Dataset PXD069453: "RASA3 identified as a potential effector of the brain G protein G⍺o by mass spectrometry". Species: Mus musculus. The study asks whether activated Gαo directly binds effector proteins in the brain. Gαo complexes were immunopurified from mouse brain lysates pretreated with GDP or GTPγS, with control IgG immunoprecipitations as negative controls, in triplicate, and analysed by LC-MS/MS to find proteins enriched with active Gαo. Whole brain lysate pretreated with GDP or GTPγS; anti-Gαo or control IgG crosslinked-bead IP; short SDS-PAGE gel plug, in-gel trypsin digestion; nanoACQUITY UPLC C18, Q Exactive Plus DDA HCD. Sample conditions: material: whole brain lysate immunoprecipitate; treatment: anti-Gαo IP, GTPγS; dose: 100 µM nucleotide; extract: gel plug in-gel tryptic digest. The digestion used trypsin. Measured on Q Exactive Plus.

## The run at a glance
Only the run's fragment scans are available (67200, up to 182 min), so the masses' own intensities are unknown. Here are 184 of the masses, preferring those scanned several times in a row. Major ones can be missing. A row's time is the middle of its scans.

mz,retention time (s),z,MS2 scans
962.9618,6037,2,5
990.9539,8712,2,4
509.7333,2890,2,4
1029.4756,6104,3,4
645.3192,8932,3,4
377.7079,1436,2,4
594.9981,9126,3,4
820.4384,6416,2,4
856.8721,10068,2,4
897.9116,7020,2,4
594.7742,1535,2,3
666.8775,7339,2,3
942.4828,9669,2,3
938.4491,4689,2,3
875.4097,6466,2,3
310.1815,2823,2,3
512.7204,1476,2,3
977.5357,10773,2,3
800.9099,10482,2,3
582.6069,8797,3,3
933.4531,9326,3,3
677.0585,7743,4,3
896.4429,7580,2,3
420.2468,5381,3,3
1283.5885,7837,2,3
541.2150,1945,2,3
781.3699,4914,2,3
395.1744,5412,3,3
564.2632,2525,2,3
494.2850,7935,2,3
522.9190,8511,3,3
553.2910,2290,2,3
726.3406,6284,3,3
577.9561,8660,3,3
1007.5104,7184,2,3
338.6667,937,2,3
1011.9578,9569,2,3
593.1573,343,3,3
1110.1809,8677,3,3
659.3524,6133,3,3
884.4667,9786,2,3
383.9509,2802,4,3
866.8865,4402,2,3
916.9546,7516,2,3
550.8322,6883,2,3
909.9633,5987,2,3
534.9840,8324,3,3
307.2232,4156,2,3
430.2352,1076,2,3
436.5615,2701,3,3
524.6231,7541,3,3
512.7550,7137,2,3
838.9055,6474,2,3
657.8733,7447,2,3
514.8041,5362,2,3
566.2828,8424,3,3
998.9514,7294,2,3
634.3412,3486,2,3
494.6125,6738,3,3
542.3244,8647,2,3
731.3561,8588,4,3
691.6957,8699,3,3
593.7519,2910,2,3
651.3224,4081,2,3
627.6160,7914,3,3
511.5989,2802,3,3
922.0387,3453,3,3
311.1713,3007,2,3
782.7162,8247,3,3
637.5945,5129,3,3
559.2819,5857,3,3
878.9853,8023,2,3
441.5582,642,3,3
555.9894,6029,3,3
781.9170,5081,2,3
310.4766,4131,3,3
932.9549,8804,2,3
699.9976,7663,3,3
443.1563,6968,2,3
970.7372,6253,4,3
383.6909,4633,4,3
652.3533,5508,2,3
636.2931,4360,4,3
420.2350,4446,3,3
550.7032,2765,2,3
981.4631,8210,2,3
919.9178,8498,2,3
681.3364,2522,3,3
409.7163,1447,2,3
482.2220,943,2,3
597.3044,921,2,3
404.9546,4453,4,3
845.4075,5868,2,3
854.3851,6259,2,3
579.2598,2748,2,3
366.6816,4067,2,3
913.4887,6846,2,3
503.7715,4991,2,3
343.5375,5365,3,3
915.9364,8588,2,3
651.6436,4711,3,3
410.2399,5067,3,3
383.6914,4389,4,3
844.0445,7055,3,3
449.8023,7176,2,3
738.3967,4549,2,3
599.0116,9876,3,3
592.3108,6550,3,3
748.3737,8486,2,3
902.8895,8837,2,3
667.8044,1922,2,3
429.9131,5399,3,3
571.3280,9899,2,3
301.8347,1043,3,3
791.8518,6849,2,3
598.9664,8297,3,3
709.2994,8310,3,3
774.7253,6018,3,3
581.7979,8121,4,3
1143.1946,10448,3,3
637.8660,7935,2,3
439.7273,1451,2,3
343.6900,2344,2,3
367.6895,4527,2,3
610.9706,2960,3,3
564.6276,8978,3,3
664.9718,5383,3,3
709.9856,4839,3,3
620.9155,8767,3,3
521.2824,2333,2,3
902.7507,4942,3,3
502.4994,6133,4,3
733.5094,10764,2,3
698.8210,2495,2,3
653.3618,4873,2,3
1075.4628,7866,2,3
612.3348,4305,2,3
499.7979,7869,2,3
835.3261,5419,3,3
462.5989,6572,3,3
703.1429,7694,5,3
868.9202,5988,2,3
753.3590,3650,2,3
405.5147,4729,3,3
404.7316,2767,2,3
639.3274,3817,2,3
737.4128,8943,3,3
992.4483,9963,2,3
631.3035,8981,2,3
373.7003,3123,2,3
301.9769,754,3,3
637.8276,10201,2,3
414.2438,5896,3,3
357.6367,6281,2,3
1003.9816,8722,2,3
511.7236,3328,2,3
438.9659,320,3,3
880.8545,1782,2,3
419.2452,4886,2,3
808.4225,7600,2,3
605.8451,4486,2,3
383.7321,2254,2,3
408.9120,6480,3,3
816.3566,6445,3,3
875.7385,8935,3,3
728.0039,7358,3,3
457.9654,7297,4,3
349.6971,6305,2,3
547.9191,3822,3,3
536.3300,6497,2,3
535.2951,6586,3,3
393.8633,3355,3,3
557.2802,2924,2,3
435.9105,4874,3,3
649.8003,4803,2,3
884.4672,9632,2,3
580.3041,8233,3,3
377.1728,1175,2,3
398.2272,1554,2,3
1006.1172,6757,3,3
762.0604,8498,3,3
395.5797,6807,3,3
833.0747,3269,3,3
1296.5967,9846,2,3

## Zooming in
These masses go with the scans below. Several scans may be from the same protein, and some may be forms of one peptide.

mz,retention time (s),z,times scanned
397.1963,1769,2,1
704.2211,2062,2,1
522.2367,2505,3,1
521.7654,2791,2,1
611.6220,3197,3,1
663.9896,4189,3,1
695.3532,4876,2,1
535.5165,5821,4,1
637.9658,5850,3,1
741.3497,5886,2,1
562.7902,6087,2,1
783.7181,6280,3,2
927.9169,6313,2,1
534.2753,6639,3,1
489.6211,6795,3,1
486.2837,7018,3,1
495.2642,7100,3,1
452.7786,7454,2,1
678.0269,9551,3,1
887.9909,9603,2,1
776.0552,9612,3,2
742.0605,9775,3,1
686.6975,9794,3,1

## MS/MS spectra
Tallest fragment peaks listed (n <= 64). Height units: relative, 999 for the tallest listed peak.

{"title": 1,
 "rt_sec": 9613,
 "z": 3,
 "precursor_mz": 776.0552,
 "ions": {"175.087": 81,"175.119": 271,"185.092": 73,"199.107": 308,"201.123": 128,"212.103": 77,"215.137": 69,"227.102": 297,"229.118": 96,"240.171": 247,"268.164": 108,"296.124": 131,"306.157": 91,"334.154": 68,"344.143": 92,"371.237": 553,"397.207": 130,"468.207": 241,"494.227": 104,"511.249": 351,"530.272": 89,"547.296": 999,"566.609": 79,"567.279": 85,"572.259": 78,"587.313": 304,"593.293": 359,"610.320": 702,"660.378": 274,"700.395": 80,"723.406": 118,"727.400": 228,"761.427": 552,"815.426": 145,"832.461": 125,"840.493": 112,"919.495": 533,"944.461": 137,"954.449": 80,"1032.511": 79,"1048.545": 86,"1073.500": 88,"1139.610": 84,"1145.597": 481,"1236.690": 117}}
Matched peaks: 175.119 is y1 +R, 547.296 is y5, 660.378 is y6 +L, 761.427 is y7 +T, 832.461 is y8 +A, 919.495 is y9 +S, 1048.545 is y10 +E, 1145.597 is y11 +P, 268.164 is b2 +[+26.0157]-QL, 397.207 is b3 +E, 511.249 is b4 +N, 610.320 is b5 +V, 723.406 is b6 +L, 530.272 is y5-17, 815.426 is y8-17, 494.227 is b4-17, 593.293 is b5-17, 240.171 is a2, 199.107 is int. PE-28, 201.123 is int. LD-28, 215.137 is int. TL, 227.102 is int. PE, 229.118 is int. LD, 344.143 is int. LDD
First choice: [+26.0157]-QLENVLDDLDPESATLPAGFR
Match confidence: 90%
Other candidates: none close

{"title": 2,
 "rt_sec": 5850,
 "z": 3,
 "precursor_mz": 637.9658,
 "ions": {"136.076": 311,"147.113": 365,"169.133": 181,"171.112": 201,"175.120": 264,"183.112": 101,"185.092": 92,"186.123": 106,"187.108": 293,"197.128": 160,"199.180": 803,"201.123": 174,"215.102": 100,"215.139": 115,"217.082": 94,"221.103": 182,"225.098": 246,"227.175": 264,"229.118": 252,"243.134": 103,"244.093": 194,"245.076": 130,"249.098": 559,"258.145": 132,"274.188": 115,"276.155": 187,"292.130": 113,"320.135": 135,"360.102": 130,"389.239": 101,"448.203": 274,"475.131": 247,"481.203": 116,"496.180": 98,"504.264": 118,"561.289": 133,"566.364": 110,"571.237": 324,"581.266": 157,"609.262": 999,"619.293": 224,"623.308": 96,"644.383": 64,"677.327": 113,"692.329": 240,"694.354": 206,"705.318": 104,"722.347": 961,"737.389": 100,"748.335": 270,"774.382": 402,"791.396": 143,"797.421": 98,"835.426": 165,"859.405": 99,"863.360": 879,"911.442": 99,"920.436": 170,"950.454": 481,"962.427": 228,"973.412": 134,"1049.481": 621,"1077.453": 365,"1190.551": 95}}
Matched peaks: 147.113 is y1 +K, 276.155 is y2 +E, 389.239 is y3 +I, 504.264 is y4 +D, 619.293 is y5 +D, 748.335 is y6 +E, 863.360 is y7 +D, 962.427 is y8 +V, 1077.453 is y9 +D, 229.118 is b2 +LD, 481.203 is b4 +HD, 609.262 is b6 +GA, 722.347 is b7 +I, 835.426 is b8 +L, 950.454 is b9 +D, 258.145 is y2-18, 201.123 is a2, 581.266 is a6, 694.354 is a7, 187.108 is int. DV-28, 199.180 is int. IL-28, 215.102 is int. DV, 215.139 is int. IE-28, 217.082 is int. DE-28, 227.175 is int. IL, 243.134 is int. IE, 244.093 is int. DGA, 245.076 is int. DE, 360.102 is int. DED, 475.131 is int. DEDD
First choice: LDHDGAILDVDEDDIEK
Match confidence: 99%
Other candidates: none close

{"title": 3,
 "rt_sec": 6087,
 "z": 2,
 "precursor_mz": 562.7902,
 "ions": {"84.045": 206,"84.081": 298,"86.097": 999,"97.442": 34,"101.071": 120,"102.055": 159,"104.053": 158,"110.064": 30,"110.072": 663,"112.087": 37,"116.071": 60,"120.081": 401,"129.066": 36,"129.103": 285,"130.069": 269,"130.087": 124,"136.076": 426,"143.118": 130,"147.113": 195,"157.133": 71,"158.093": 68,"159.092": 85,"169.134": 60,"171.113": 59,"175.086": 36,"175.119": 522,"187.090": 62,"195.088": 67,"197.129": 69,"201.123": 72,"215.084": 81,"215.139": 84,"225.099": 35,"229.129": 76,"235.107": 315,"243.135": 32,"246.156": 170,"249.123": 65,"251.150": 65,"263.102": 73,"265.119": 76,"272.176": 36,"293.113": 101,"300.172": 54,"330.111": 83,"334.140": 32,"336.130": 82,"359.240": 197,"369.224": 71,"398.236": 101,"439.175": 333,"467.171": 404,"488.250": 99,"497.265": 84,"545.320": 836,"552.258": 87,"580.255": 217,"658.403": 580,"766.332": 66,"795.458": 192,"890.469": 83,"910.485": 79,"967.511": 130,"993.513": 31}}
Matched peaks: none
First choice: no peptide assigned

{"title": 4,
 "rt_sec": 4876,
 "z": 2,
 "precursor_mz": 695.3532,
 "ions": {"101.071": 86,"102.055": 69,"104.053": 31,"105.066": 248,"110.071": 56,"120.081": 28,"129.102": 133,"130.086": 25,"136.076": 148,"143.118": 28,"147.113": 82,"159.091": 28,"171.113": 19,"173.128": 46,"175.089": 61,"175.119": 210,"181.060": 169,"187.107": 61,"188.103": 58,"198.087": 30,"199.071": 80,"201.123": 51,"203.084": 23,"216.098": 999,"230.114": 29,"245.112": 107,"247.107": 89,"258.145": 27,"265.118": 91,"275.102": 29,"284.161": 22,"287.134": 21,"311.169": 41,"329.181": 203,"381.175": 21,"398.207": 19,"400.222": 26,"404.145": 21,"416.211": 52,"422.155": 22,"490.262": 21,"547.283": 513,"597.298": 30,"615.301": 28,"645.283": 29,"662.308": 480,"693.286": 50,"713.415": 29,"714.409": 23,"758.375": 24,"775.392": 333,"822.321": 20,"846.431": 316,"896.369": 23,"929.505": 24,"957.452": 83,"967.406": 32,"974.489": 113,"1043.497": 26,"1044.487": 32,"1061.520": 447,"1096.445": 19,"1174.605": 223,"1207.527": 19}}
Matched peaks: 175.119 is y1 +R, 490.262 is y4 +LSD, 547.283 is y5 +G, 662.308 is y6 +N[+0.9840], 775.392 is y7 +L, 846.431 is y8 +A, 974.489 is y9 +Q, 1061.520 is y10 +S, 1174.605 is y11 +L, 216.098 is b2 +SQ, 329.181 is b3 +L, 416.211 is b4 +S, 645.283 is y6-17, 1044.487 is y10-17, 198.087 is b2-18, 199.071 is b2-17, 311.169 is b3-18, 398.207 is b4-18, 597.298 is b6-18, 188.103 is a2, 143.118 is int. GL-28, 171.113 is int. GL, 173.128 is int. LS-28, 201.123 is int. LS, 258.145 is int. GLS, 287.134 is int. SQA, 101.071 is Imm-Q
First choice: SQLSQALN[+0.9840]GLSDR
Match confidence: 99%
Other candidates: none close

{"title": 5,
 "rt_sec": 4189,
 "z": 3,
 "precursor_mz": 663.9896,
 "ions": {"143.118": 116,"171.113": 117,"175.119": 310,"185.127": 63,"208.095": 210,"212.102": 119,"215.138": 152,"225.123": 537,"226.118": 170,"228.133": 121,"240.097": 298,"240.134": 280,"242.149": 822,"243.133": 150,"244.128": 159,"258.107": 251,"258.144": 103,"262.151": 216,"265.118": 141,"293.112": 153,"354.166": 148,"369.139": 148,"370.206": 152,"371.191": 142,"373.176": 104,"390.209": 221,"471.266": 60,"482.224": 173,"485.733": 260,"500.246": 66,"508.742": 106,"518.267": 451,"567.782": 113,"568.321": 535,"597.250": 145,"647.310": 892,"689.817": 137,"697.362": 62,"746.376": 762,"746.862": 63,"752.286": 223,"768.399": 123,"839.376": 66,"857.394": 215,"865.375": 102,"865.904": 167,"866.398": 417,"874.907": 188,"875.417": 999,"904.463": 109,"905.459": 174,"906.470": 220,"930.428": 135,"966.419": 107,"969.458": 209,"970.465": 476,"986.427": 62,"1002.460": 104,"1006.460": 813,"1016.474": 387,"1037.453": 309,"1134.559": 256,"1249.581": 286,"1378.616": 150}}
Matched peaks: 175.119 is y1 +R, 262.151 is y2 +S, 390.209 is y3 +Q, 518.267 is y4 +Q, 647.310 is y5 +E, 746.376 is y6 +V, 875.417 is y7 +E, 1006.460 is y8 +M, 1134.559 is y9 +K, 567.782 is y9^2, 1249.581 is y10 +D, 1378.616 is y11 +E, 689.817 is y11^2, 874.907 is y14^2 +QEL, 242.149 is b2 +LQ, 370.206 is b3 +Q, 865.904 is y14-18^2, 866.398 is y14-17^2, 930.428 is y15-17^2, 225.123 is b2-17, 482.224 is b4-17, 839.376 is b7-17, 215.138 is int. EL-28, 240.097 is int. QE-18, 243.133 is int. EL, 244.128 is int. DK, 258.107 is int. QE, 371.191 is int. QEL
First choice: LQQELEDKMEVEQQSR
Match confidence: 99%
Other candidates: none close

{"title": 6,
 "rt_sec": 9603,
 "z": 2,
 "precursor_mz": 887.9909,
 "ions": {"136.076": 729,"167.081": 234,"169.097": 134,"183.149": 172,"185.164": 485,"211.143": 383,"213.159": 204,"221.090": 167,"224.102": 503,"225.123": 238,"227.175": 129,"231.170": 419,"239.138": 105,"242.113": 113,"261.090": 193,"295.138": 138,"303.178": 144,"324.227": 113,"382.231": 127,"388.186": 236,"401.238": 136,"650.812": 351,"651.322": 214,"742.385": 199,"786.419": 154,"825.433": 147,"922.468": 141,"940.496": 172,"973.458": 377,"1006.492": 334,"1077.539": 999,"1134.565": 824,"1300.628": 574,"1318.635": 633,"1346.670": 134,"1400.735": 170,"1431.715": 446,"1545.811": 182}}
Matched peaks: 231.170 is y2 +VL, 221.090 is b2 +YG, 742.385 is b7, 1006.492 is b9 +TY, 1077.539 is b10 +A, 1134.565 is b11 +G, 1318.635 is b13 +PS, 1431.715 is b14 +L, 213.159 is y2-18, 825.433 is b8-18, 1300.628 is b13-18, 650.812 is b13-18^2, 224.102 is int. GPS-18, 227.175 is int. LL, 242.113 is int. GPS, 136.076 is Imm-Y
First choice: YGASLLHTYAGPSLLVL
Match confidence: 99%
Other candidates: none close

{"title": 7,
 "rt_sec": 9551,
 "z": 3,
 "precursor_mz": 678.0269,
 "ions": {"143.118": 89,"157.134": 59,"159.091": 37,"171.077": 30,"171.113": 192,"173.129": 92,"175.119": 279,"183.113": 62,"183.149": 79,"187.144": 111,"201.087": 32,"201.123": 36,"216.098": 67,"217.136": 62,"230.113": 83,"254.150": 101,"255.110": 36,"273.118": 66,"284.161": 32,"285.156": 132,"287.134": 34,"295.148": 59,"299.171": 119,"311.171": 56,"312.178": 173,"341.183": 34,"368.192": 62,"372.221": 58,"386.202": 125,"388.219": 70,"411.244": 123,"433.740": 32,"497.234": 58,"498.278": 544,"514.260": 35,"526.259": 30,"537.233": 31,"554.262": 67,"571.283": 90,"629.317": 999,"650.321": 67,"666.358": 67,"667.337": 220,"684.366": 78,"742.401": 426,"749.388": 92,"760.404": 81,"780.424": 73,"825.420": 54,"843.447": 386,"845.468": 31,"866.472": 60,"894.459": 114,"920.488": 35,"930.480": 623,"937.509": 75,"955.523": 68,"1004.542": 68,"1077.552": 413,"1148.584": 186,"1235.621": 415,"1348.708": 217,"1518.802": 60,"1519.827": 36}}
Matched peaks: 175.119 is y1 +R, 312.178 is y2 +H, 411.244 is y3 +V, 498.278 is y4 +S, 629.317 is y5 +M, 742.401 is y6 +I, 843.447 is y7 +T, 930.480 is y8 +S, 1077.552 is y9 +F, 1148.584 is y10 +A, 1235.621 is y11 +S, 1348.708 is y12 +I, 1518.802 is y14 +GI, 171.113 is b2 +LG, 285.156 is b3 +N, 386.202 is b4 +T, 514.260 is b5 +Q, 571.283 is b6 +G, 684.366 is b7 +I, 955.523 is b10 +ISA, 295.148 is y2-17, 368.192 is b4-18, 497.234 is b5-17, 554.262 is b6-17, 666.358 is b7-18, 667.337 is b7-17, 780.424 is b8-17, 866.472 is b9-18, 937.509 is b10-18, 143.118 is a2, 173.129 is int. IS-28, 183.113 is int. IS-18, 201.123 is int. IS, 216.098 is int. NT, 230.113 is int. TQ, 255.110 is int. GNT-18, 273.118 is int. GNT, 287.134 is int. TQG, 299.171 is int. QGI
First choice: LGNTQGIISAFSTIMSVHR
Match confidence: 99%
Other candidates: none close

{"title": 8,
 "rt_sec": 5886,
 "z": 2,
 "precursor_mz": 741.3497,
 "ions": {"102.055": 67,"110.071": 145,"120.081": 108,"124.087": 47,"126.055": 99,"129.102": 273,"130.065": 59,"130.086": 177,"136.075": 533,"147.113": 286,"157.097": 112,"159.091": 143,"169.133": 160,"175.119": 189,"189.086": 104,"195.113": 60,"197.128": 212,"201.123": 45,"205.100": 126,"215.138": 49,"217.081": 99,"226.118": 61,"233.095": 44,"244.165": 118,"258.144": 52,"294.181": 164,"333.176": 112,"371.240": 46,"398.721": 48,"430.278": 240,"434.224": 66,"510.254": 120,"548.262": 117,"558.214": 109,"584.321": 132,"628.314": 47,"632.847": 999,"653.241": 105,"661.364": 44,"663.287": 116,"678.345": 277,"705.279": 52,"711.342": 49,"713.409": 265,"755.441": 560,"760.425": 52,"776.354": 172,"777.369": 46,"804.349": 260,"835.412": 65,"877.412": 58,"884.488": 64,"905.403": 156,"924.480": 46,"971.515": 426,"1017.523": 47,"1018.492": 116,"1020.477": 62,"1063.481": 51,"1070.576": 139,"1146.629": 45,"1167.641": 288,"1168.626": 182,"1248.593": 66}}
Matched peaks: 147.113 is y1 +K, 333.176 is y3 +GE, 434.224 is y4 +T, 678.345 is y6 +PF, 924.480 is y8 +FV, 558.214 is b4, 705.279 is b5 +F, 804.349 is b6 +V, 129.102 is y1-18, 130.086 is y1-17, 258.144 is y2-18, 776.354 is a6, 102.055 is Imm-E, 120.081 is Imm-F
First choice: [+42.0106]-DREDFVPFTGEK
Match confidence: 55%
Other candidates: none close

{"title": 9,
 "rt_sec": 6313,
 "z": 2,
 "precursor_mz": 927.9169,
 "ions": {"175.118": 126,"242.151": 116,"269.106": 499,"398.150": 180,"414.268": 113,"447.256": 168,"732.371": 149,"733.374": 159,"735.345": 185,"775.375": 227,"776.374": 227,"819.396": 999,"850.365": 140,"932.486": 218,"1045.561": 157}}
Matched peaks: 735.345 is y6, 850.365 is y7 +D, 269.106 is b2 +MH, 398.150 is b3 +E
First choice: MHESLM[+15.9949]LFDSIC[+57.0215]NNK
Match confidence: 85%
Other candidates: none close

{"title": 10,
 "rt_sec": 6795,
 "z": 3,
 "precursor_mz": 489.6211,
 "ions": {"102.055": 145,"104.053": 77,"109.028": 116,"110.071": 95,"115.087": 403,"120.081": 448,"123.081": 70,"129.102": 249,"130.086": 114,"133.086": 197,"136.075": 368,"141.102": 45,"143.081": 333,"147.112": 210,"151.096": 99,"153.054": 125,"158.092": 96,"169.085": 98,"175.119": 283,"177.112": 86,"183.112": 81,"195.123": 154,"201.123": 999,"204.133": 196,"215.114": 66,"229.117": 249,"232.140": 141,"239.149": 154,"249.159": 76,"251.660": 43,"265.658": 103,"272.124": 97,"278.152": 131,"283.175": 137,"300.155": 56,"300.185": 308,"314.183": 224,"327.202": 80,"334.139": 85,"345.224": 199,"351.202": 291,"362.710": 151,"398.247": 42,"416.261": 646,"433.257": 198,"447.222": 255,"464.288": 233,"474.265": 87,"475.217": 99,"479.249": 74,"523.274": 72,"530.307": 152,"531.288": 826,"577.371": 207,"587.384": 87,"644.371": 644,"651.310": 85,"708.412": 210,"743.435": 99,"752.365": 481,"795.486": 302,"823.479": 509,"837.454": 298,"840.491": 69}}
Matched peaks: 175.119 is y1 +R, 232.140 is y2 +G, 345.224 is y3 +L, 416.261 is y4 +A, 531.288 is y5 +D, 644.371 is y6 +L, 743.435 is y7 +V, 840.491 is y8 +P, 433.257 is b3 +LYR, 530.307 is b4 +P, 265.658 is b4^2, 314.183 is b5^2 +P, 362.710 is b6^2 +P, 823.479 is b7 +V, 158.092 is y1-17, 215.114 is y2-17, 249.159 is a2, 795.486 is a7, 300.155 is int. LDA, 136.075 is Imm-Y
First choice: LYRPPPVLDALGR
Match confidence: 99%
Other candidates: none close

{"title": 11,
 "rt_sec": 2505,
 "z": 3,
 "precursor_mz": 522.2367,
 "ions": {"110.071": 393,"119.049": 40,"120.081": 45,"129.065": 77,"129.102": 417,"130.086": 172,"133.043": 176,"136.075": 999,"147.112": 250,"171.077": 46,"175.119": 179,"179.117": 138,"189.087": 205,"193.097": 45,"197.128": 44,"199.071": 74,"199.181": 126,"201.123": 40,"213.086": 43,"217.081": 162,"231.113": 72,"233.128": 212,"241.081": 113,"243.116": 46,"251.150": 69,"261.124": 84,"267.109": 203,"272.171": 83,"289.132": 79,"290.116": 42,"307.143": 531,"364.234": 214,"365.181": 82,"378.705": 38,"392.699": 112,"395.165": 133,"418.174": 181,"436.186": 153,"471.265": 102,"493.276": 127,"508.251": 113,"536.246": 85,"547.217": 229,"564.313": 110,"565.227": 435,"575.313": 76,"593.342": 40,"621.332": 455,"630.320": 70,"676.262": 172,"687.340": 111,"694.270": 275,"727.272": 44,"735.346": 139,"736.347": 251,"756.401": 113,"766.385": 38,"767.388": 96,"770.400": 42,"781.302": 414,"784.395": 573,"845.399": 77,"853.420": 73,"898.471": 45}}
Matched peaks: 147.112 is y1 +K, 307.143 is y2 +C[+57.0215], 436.186 is y3 +E, 565.227 is y4 +E, 694.270 is y5 +E, 781.302 is y6 +S, 364.234 is b3 +IIH, 493.276 is b4 +E, 564.313 is b5 +A, 621.332 is b6 +G, 784.395 is b7 +Y, 392.699 is b7^2, 129.102 is y1-18, 130.086 is y1-17, 289.132 is y2-18, 290.116 is y2-17, 418.174 is y3-18, 547.217 is y4-18, 676.262 is y5-18, 766.385 is b7-18, 853.420 is b8-18, 199.181 is a2, 593.342 is a6, 756.401 is a7, 129.065 is int. AG, 189.087 is int. SE-28, 199.071 is int. SE-18, 217.081 is int. SE, 251.150 is int. IH, 267.109 is int. HE, 395.165 is int. HEAG, 110.071 is Imm-H, 133.043 is Imm-C(cam), 136.075 is Imm-Y
First choice: IIHEAGYSEEEC[+57.0215]K
Match confidence: 99%
Other candidates: none close

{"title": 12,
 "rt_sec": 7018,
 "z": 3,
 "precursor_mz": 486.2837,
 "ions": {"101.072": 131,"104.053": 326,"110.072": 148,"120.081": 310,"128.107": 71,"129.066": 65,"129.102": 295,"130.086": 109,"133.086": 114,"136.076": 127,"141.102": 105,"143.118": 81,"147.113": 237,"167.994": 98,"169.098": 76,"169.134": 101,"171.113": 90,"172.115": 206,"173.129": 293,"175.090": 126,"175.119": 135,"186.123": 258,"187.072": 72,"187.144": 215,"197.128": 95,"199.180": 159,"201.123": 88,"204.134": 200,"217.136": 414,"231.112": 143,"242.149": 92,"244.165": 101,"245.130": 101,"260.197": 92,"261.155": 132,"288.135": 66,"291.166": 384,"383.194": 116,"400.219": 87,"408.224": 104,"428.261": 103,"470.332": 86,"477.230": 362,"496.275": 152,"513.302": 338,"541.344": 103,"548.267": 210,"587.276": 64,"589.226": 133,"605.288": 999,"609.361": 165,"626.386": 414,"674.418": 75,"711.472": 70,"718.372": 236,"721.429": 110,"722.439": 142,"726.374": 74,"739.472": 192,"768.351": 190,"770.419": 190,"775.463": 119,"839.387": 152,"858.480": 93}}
Matched peaks: 147.113 is y1 +K, 204.134 is y2 +G, 291.166 is y3 +S, 477.230 is y5 +GE, 548.267 is y6 +A, 605.288 is y7 +G, 718.372 is y8 +L, 400.219 is b3 +[+43.0058]-EVK, 513.302 is b4 +L, 626.386 is b5 +L, 739.472 is b6 +L, 129.102 is y1-18, 130.086 is y1-17, 186.123 is y2-18, 587.276 is y7-18, 383.194 is b3-17, 496.275 is b4-17, 609.361 is b5-17, 722.439 is b6-17, 711.472 is a6, 101.072 is int. GA-28, 129.066 is int. GA, 143.118 is int. LG-28, 171.113 is int. LG, 187.072 is int. GE, 242.149 is int. LGA
First choice: [+43.0058]-EVKLLLLGAGESGK
Match confidence: 90%
Other candidates: none close

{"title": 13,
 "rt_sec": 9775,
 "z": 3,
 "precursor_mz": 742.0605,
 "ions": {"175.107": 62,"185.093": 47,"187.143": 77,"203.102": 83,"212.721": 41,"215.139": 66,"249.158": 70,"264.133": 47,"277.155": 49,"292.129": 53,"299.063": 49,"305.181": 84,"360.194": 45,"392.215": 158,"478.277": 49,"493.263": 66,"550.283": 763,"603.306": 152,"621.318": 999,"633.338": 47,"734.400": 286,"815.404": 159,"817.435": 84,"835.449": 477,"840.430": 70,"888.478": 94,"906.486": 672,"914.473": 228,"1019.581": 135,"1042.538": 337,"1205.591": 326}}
Matched peaks: 305.181 is y3 +GTK, 392.215 is y4 +S, 493.263 is y5 +T, 550.283 is y6 +G, 621.318 is y7 +A, 734.400 is y8 +I, 835.449 is y9 +T, 906.486 is y10 +A, 1019.581 is y11 +L, 203.102 is b2 +TT, 815.404 is b7, 914.473 is b8 +V, 1042.538 is b9 +Q, 1205.591 is b10 +Y, 603.306 is b10^2, 817.435 is y9-18, 888.478 is y10-18, 185.093 is b2-18, 175.107 is a2, 187.143 is int. TI-28, 215.139 is int. TI, 249.158 is int. YL-28, 264.133 is int. QY-28, 277.155 is int. YL, 292.129 is int. QY, 478.277 is int. QHLV
First choice: TTSFQHLVQYLATIAGTSGTK
Match confidence: 99%
Other candidates: none close

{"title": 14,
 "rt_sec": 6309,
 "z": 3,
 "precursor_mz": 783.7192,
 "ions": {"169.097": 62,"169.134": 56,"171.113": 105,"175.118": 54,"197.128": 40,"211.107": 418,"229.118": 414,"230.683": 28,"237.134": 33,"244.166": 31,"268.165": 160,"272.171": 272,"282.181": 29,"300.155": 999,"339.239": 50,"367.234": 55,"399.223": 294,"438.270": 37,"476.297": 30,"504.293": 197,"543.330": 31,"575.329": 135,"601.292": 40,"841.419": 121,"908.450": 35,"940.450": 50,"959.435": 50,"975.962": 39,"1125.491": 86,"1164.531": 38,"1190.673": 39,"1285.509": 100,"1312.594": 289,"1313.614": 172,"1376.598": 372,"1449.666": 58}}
Matched peaks: 175.118 is y1 +R, 272.171 is y2 +P, 601.292 is y5 +AEE, 1376.598 is y12, 940.450 is y17^2, 975.962 is y18^2 +A, 229.118 is b2 +[+42.0106]-SV, 300.155 is b3 +A, 399.223 is b4 +V, 1312.594 is y12-64, 1449.666 is y13-64, 908.450 is y17-64^2, 211.107 is b2-18, 169.097 is int. AP, 169.134 is int. PV-28, 171.113 is int. VA, 197.128 is int. PV, 237.134 is int. VH, 268.165 is int. VAP, 367.234 is int. VAPV, 504.293 is int. PVAVH
First choice: [+42.0106]-SVAVAPVAVHPDSM[+15.9949]LSEAEEPR
Match confidence: 90%
Other candidates: none close

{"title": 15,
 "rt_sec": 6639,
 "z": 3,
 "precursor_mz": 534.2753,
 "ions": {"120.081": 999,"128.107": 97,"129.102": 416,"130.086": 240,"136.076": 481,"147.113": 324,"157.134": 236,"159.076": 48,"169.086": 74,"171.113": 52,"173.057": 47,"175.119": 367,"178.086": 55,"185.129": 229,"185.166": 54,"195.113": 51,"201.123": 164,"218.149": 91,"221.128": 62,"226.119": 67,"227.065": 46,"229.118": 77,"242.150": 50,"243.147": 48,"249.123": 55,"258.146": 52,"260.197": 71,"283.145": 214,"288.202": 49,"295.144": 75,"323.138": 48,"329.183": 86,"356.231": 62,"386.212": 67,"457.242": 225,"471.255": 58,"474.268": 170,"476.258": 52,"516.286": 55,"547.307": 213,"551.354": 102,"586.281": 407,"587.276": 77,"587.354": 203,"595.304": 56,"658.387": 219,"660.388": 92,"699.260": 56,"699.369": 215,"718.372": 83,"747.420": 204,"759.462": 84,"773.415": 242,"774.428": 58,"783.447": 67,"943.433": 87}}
Matched peaks: none
First choice: no peptide assigned

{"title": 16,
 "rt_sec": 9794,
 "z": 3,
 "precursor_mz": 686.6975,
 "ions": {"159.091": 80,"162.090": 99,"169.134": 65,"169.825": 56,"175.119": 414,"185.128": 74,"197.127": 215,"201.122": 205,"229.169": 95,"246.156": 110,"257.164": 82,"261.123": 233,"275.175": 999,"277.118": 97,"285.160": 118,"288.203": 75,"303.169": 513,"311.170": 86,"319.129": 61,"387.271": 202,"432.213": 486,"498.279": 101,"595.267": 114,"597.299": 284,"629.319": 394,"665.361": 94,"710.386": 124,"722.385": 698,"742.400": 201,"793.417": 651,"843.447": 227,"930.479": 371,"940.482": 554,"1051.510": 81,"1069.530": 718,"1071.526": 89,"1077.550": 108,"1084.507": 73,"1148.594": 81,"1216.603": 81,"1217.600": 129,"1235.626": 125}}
Against scan 7, the neutral mass is about 26.01 Da heavier. The peaks in common include that scan's y4, y5, y6, y7, y8, y9, y10 and y11. Shifted by that mass: that scan's b2 to 197.127, b3 to 311.170, b6 to 597.299, b7 to 710.386.
Matched peaks: 175.119 is y1 +R, 498.279 is y4 +SVH, 629.319 is y5 +M, 742.400 is y6 +I, 843.447 is y7 +T, 930.479 is y8 +S, 1077.550 is y9 +F, 1148.594 is y10 +A, 1235.626 is y11 +S, 197.127 is b2 +[+26.0157]-LG, 311.170 is b3 +N, 597.299 is b6 +TQG, 710.386 is b7 +I, 1217.600 is y11-18, 722.385 is y13-18^2, 169.134 is a2
First choice: [+26.0157]-LGNTQGIISAFSTIMSVHR
Match confidence: 85%
Other candidates: none close

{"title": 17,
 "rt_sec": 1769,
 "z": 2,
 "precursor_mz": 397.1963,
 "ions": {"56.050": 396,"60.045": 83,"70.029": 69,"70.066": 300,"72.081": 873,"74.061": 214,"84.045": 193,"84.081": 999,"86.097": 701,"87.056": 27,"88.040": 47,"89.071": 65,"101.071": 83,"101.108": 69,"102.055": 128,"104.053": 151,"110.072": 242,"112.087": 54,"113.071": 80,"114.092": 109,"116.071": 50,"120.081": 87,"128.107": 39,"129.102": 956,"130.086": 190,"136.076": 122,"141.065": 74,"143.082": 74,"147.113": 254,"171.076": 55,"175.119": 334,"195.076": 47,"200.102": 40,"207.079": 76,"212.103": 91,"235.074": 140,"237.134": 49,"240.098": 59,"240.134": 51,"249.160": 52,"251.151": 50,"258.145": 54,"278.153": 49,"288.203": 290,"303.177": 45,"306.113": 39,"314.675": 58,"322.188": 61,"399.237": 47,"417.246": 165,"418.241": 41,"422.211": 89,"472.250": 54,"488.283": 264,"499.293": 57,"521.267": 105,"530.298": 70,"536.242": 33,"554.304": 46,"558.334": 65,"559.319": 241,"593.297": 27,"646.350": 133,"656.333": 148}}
Matched peaks: 175.119 is y1 +R, 288.203 is y2 +L, 417.246 is y3 +E, 488.283 is y4 +A, 559.319 is y5 +A, 646.350 is y6 +S, 235.074 is b2 +M[+15.9949]S, 306.113 is b3 +A, 399.237 is y3-18, 314.675 is y6-18^2, 171.076 is b2-64, 207.079 is a2, 60.045 is Imm-S, 84.045 is Imm-E-18, 86.097 is Imm-L/I, 102.055 is Imm-E, 104.053 is Imm-M, 112.087 is Imm-R-17
First choice: M[+15.9949]SAAELR
Match confidence: 99%
Other candidates: none close

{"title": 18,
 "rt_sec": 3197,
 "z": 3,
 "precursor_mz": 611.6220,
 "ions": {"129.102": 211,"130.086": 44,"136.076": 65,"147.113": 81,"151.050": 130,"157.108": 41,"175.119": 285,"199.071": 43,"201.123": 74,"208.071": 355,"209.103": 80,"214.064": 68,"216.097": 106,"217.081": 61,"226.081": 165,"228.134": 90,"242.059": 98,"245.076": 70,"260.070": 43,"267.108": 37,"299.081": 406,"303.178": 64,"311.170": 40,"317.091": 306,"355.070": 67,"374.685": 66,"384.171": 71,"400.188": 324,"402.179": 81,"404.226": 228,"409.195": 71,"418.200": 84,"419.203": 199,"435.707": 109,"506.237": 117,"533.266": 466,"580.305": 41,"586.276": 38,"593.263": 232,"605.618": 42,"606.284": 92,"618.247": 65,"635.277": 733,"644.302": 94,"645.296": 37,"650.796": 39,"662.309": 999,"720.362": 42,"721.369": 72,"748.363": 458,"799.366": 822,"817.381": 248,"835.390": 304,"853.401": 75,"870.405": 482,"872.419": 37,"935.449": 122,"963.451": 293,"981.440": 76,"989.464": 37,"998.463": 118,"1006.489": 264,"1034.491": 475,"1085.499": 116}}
Matched peaks: 175.119 is y1 +R, 303.178 is y2 +Q, 404.226 is y3 +T, 533.266 is y4 +E, 662.309 is y5 +E, 799.366 is y6 +H, 400.188 is y6^2, 870.405 is y7 +A, 435.707 is y7^2, 998.463 is y8 +Q, 1085.499 is y9 +S, 419.203 is b3 +RFD, 506.237 is b4 +S, 635.277 is b5 +E, 748.363 is b6 +L, 374.685 is b6^2, 835.390 is b7 +S, 418.200 is b7^2, 963.451 is b8 +Q, 1034.491 is b9 +A, 586.276 is b10^2 +H, 650.796 is b11^2 +E, 157.108 is y1-18, 644.302 is y5-18, 981.440 is y8-17, 402.179 is b3-17, 618.247 is b5-17, 817.381 is b7-18, 409.195 is b7-18^2, 720.362 is a6, 1006.489 is a9, 605.618 is precursor-18^3, 199.071 is int. SE-18, 201.123 is int. LS, 209.103 is int. AH, 216.097 is int. SQ, 217.081 is int. SE, 267.108 is int. HE
First choice: RFDSELSQAHEETQR
Match confidence: 99%
Other candidates: none close

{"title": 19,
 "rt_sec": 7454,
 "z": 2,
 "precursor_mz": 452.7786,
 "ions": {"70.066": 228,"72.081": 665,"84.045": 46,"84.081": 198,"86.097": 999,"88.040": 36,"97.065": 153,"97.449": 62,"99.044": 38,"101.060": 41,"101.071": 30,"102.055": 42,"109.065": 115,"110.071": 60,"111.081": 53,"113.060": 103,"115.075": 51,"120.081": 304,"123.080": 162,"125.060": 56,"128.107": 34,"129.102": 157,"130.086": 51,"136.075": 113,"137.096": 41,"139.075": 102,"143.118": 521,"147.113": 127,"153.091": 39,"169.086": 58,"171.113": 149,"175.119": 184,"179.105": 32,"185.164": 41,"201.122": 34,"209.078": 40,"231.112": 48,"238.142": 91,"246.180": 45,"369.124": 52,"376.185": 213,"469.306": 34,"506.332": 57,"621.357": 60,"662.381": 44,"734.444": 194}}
Matched peaks: 147.113 is y1 +K, 246.180 is y2 +V, 506.332 is y4 +FL, 621.357 is y5 +D, 734.444 is y6 +I, 171.113 is b2 +AV, 129.102 is y1-18, 130.086 is y1-17, 143.118 is a2, 376.185 is int. IDF, 72.081 is Imm-V, 84.081 is Imm-K-17, 86.097 is Imm-L/I, 88.040 is Imm-D, 120.081 is Imm-F
First choice: AVIDFLVK
Match confidence: 85%
Other candidates: none close

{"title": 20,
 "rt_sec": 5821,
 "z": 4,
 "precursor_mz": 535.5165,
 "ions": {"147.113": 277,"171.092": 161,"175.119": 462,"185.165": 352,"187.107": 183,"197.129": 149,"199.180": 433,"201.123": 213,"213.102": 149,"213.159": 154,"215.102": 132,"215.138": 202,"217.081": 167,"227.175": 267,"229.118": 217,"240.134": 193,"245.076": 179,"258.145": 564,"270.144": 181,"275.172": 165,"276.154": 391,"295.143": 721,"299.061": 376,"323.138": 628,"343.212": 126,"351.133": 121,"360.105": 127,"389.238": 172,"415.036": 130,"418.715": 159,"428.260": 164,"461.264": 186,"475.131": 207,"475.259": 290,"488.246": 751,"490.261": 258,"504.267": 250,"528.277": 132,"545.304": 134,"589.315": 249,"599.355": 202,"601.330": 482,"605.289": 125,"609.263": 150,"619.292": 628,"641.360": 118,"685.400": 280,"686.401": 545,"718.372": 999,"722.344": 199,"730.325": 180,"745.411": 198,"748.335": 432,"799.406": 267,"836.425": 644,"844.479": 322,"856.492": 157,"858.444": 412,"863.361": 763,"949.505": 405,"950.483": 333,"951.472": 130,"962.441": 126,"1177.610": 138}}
Compared with scan 2, the neutral mass is about 227.16 Da heavier. Shared peaks include that scan's y1, y2, y3, y4, y5, y6, y7 and y8. Moved by the same mass: scan 2's b6 to 836.425 (b8 here), b7 to 949.505 (b9 here), b9 to 1177.610 (b11 here).
Matched peaks: 147.113 is y1 +K, 276.154 is y2 +E, 389.238 is y3 +I, 504.267 is y4 +D, 619.292 is y5 +D, 748.335 is y6 +E, 863.361 is y7 +D, 962.441 is y8 +V, 836.425 is b8, 418.715 is b8^2, 949.505 is b9 +I, 475.259 is b9^2, 1177.610 is b11 +LD, 589.315 is b11^2, 258.145 is y2-18, 730.325 is y6-18, 360.105 is int. DED, 475.131 is int. DEDD
First choice: VKLDHDGAILDVDEDDIEK
Match confidence: 98%
Other candidates: none close

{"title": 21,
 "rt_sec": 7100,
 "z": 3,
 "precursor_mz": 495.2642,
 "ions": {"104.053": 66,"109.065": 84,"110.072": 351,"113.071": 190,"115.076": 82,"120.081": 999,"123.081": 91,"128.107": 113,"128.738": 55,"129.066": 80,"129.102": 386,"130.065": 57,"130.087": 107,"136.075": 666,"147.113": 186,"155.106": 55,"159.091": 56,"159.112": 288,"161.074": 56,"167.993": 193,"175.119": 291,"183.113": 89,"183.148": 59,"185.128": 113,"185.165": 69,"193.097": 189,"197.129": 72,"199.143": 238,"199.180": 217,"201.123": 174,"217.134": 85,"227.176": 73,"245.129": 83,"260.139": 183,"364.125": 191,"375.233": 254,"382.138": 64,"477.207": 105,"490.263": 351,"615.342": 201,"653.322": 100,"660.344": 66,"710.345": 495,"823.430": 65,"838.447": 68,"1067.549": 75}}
Matched peaks: 175.119 is y1 +R, 375.233 is y3 +SL, 490.263 is y4 +D, 653.322 is y5 +Y, 710.345 is y6 +G, 823.430 is y7 +I, 1067.549 is y9 +PF, 660.344 is b5, 260.139 is a2, 183.113 is int. SL-18, 201.123 is int. SL, 217.134 is int. PF-28, 245.129 is int. PF, 120.081 is Imm-F, 136.075 is Imm-Y, 159.091 is Imm-W
First choice: TWKPFIGYDSLR selected as M+1
Match confidence: 99%
Other candidates: none close

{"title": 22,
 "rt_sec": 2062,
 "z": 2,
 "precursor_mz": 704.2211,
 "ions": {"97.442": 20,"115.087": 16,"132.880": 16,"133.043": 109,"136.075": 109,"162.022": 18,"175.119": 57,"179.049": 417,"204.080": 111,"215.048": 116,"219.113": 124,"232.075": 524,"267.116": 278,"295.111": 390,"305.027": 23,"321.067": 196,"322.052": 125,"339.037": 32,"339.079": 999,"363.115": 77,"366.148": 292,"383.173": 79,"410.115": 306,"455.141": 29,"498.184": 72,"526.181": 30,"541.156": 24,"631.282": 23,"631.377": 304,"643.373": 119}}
Matched peaks: none
First choice: unassigned

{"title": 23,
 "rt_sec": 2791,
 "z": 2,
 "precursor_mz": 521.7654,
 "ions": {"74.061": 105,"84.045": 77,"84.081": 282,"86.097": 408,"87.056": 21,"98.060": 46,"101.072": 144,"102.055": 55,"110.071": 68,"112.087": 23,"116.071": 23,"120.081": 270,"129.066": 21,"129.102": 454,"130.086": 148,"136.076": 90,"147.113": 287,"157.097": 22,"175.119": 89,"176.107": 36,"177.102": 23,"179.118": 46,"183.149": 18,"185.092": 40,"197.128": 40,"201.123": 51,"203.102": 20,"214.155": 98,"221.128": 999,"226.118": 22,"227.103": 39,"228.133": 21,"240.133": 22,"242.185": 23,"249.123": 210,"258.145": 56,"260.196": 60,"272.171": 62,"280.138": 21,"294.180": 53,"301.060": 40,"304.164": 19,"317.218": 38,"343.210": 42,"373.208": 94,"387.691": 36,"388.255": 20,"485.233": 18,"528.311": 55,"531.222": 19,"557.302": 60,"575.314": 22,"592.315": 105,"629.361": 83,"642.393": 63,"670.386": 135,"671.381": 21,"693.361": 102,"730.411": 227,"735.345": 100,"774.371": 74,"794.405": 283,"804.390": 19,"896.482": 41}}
Matched peaks: 147.113 is y1 +K, 317.218 is y3 +AV, 388.255 is y4 +A, 592.315 is y6 +GM[+15.9949], 693.361 is y7 +T, 794.405 is y8 +T, 249.123 is b2 +TF, 129.102 is y1-18, 130.086 is y1-17, 528.311 is y6-64, 629.361 is y7-64, 730.411 is y8-64, 74.061 is a1, 221.128 is a2, 185.092 is int. TT-18, 203.102 is int. TT, 84.081 is Imm-K-17, 120.081 is Imm-F
First choice: TFTTGM[+15.9949]AAVK
Match confidence: 99%
Other candidates: none close

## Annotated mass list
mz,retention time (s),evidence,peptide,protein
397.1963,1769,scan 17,M[+15.9949]SAAELR,Myo18a
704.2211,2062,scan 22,unassigned,-
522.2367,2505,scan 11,IIHEAGYSEEEC[+57.0215]K,Gnai1
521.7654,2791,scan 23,TFTTGM[+15.9949]AAVK,Myo18a
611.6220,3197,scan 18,RFDSELSQAHEETQR,Myo18a
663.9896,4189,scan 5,LQQELEDKMEVEQQSR,Myo18a
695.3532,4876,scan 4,SQLSQALN[+0.9840]GLSDR,Trim9
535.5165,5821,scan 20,VKLDHDGAILDVDEDDIEK,Myo18a
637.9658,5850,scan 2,LDHDGAILDVDEDDIEK,Myo18a
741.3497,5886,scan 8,[+42.0106]-DREDFVPFTGEK (uncertain),"Tmod2, if the peptide is right"
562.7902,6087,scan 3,unassigned,-
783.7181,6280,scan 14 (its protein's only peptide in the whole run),[+42.0106]-SVAVAPVAVHPDSM[+15.9949]LSEAEEPR,Tnfaip8 (rests on one peptide)
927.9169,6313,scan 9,MHESLM[+15.9949]LFDSIC[+57.0215]NNK,Gnao1
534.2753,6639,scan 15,unassigned,-
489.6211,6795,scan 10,LYRPPPVLDALGR,Gcn1
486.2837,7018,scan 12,[+43.0058]-EVKLLLLGAGESGK,Gnai1 (or a close relative)
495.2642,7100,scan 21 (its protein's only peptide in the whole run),TWKPFIGYDSLR selected as M+1,Ddhd1 (rests on one peptide)
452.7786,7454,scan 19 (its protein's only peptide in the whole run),AVIDFLVK,Klhl32 (rests on one peptide)
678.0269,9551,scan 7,LGNTQGIISAFSTIMSVHR,Atp5po
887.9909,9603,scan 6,YGASLLHTYAGPSLLVL,Myo18a
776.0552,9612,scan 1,[+26.0157]-QLENVLDDLDPESATLPAGFR,Tmod2
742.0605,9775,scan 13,TTSFQHLVQYLATIAGTSGTK,Myo18a
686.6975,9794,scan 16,[+26.0157]-LGNTQGIISAFSTIMSVHR,Atp5po

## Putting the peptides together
- Scans 2, 5, 6, 13, 17, 18, 20 and 23: 8 peptides of Unconventional myosin-XVIIIa (Myo18a, Q9JMH9). These scans cover residues 28-34, 380-398, 429-445, 505-525, 1004-1013, 1385-1400 and 1458-1472 of its 2050 residues.
- Scans 11 and 12: 2 peptides of Guanine nucleotide-binding protein G(i) subunit alpha-1 (Gnai1, B2RSH2). These scans cover residues 33-46 and 55-67 of its 354 residues. 1 of the peptides could also come from a close relative.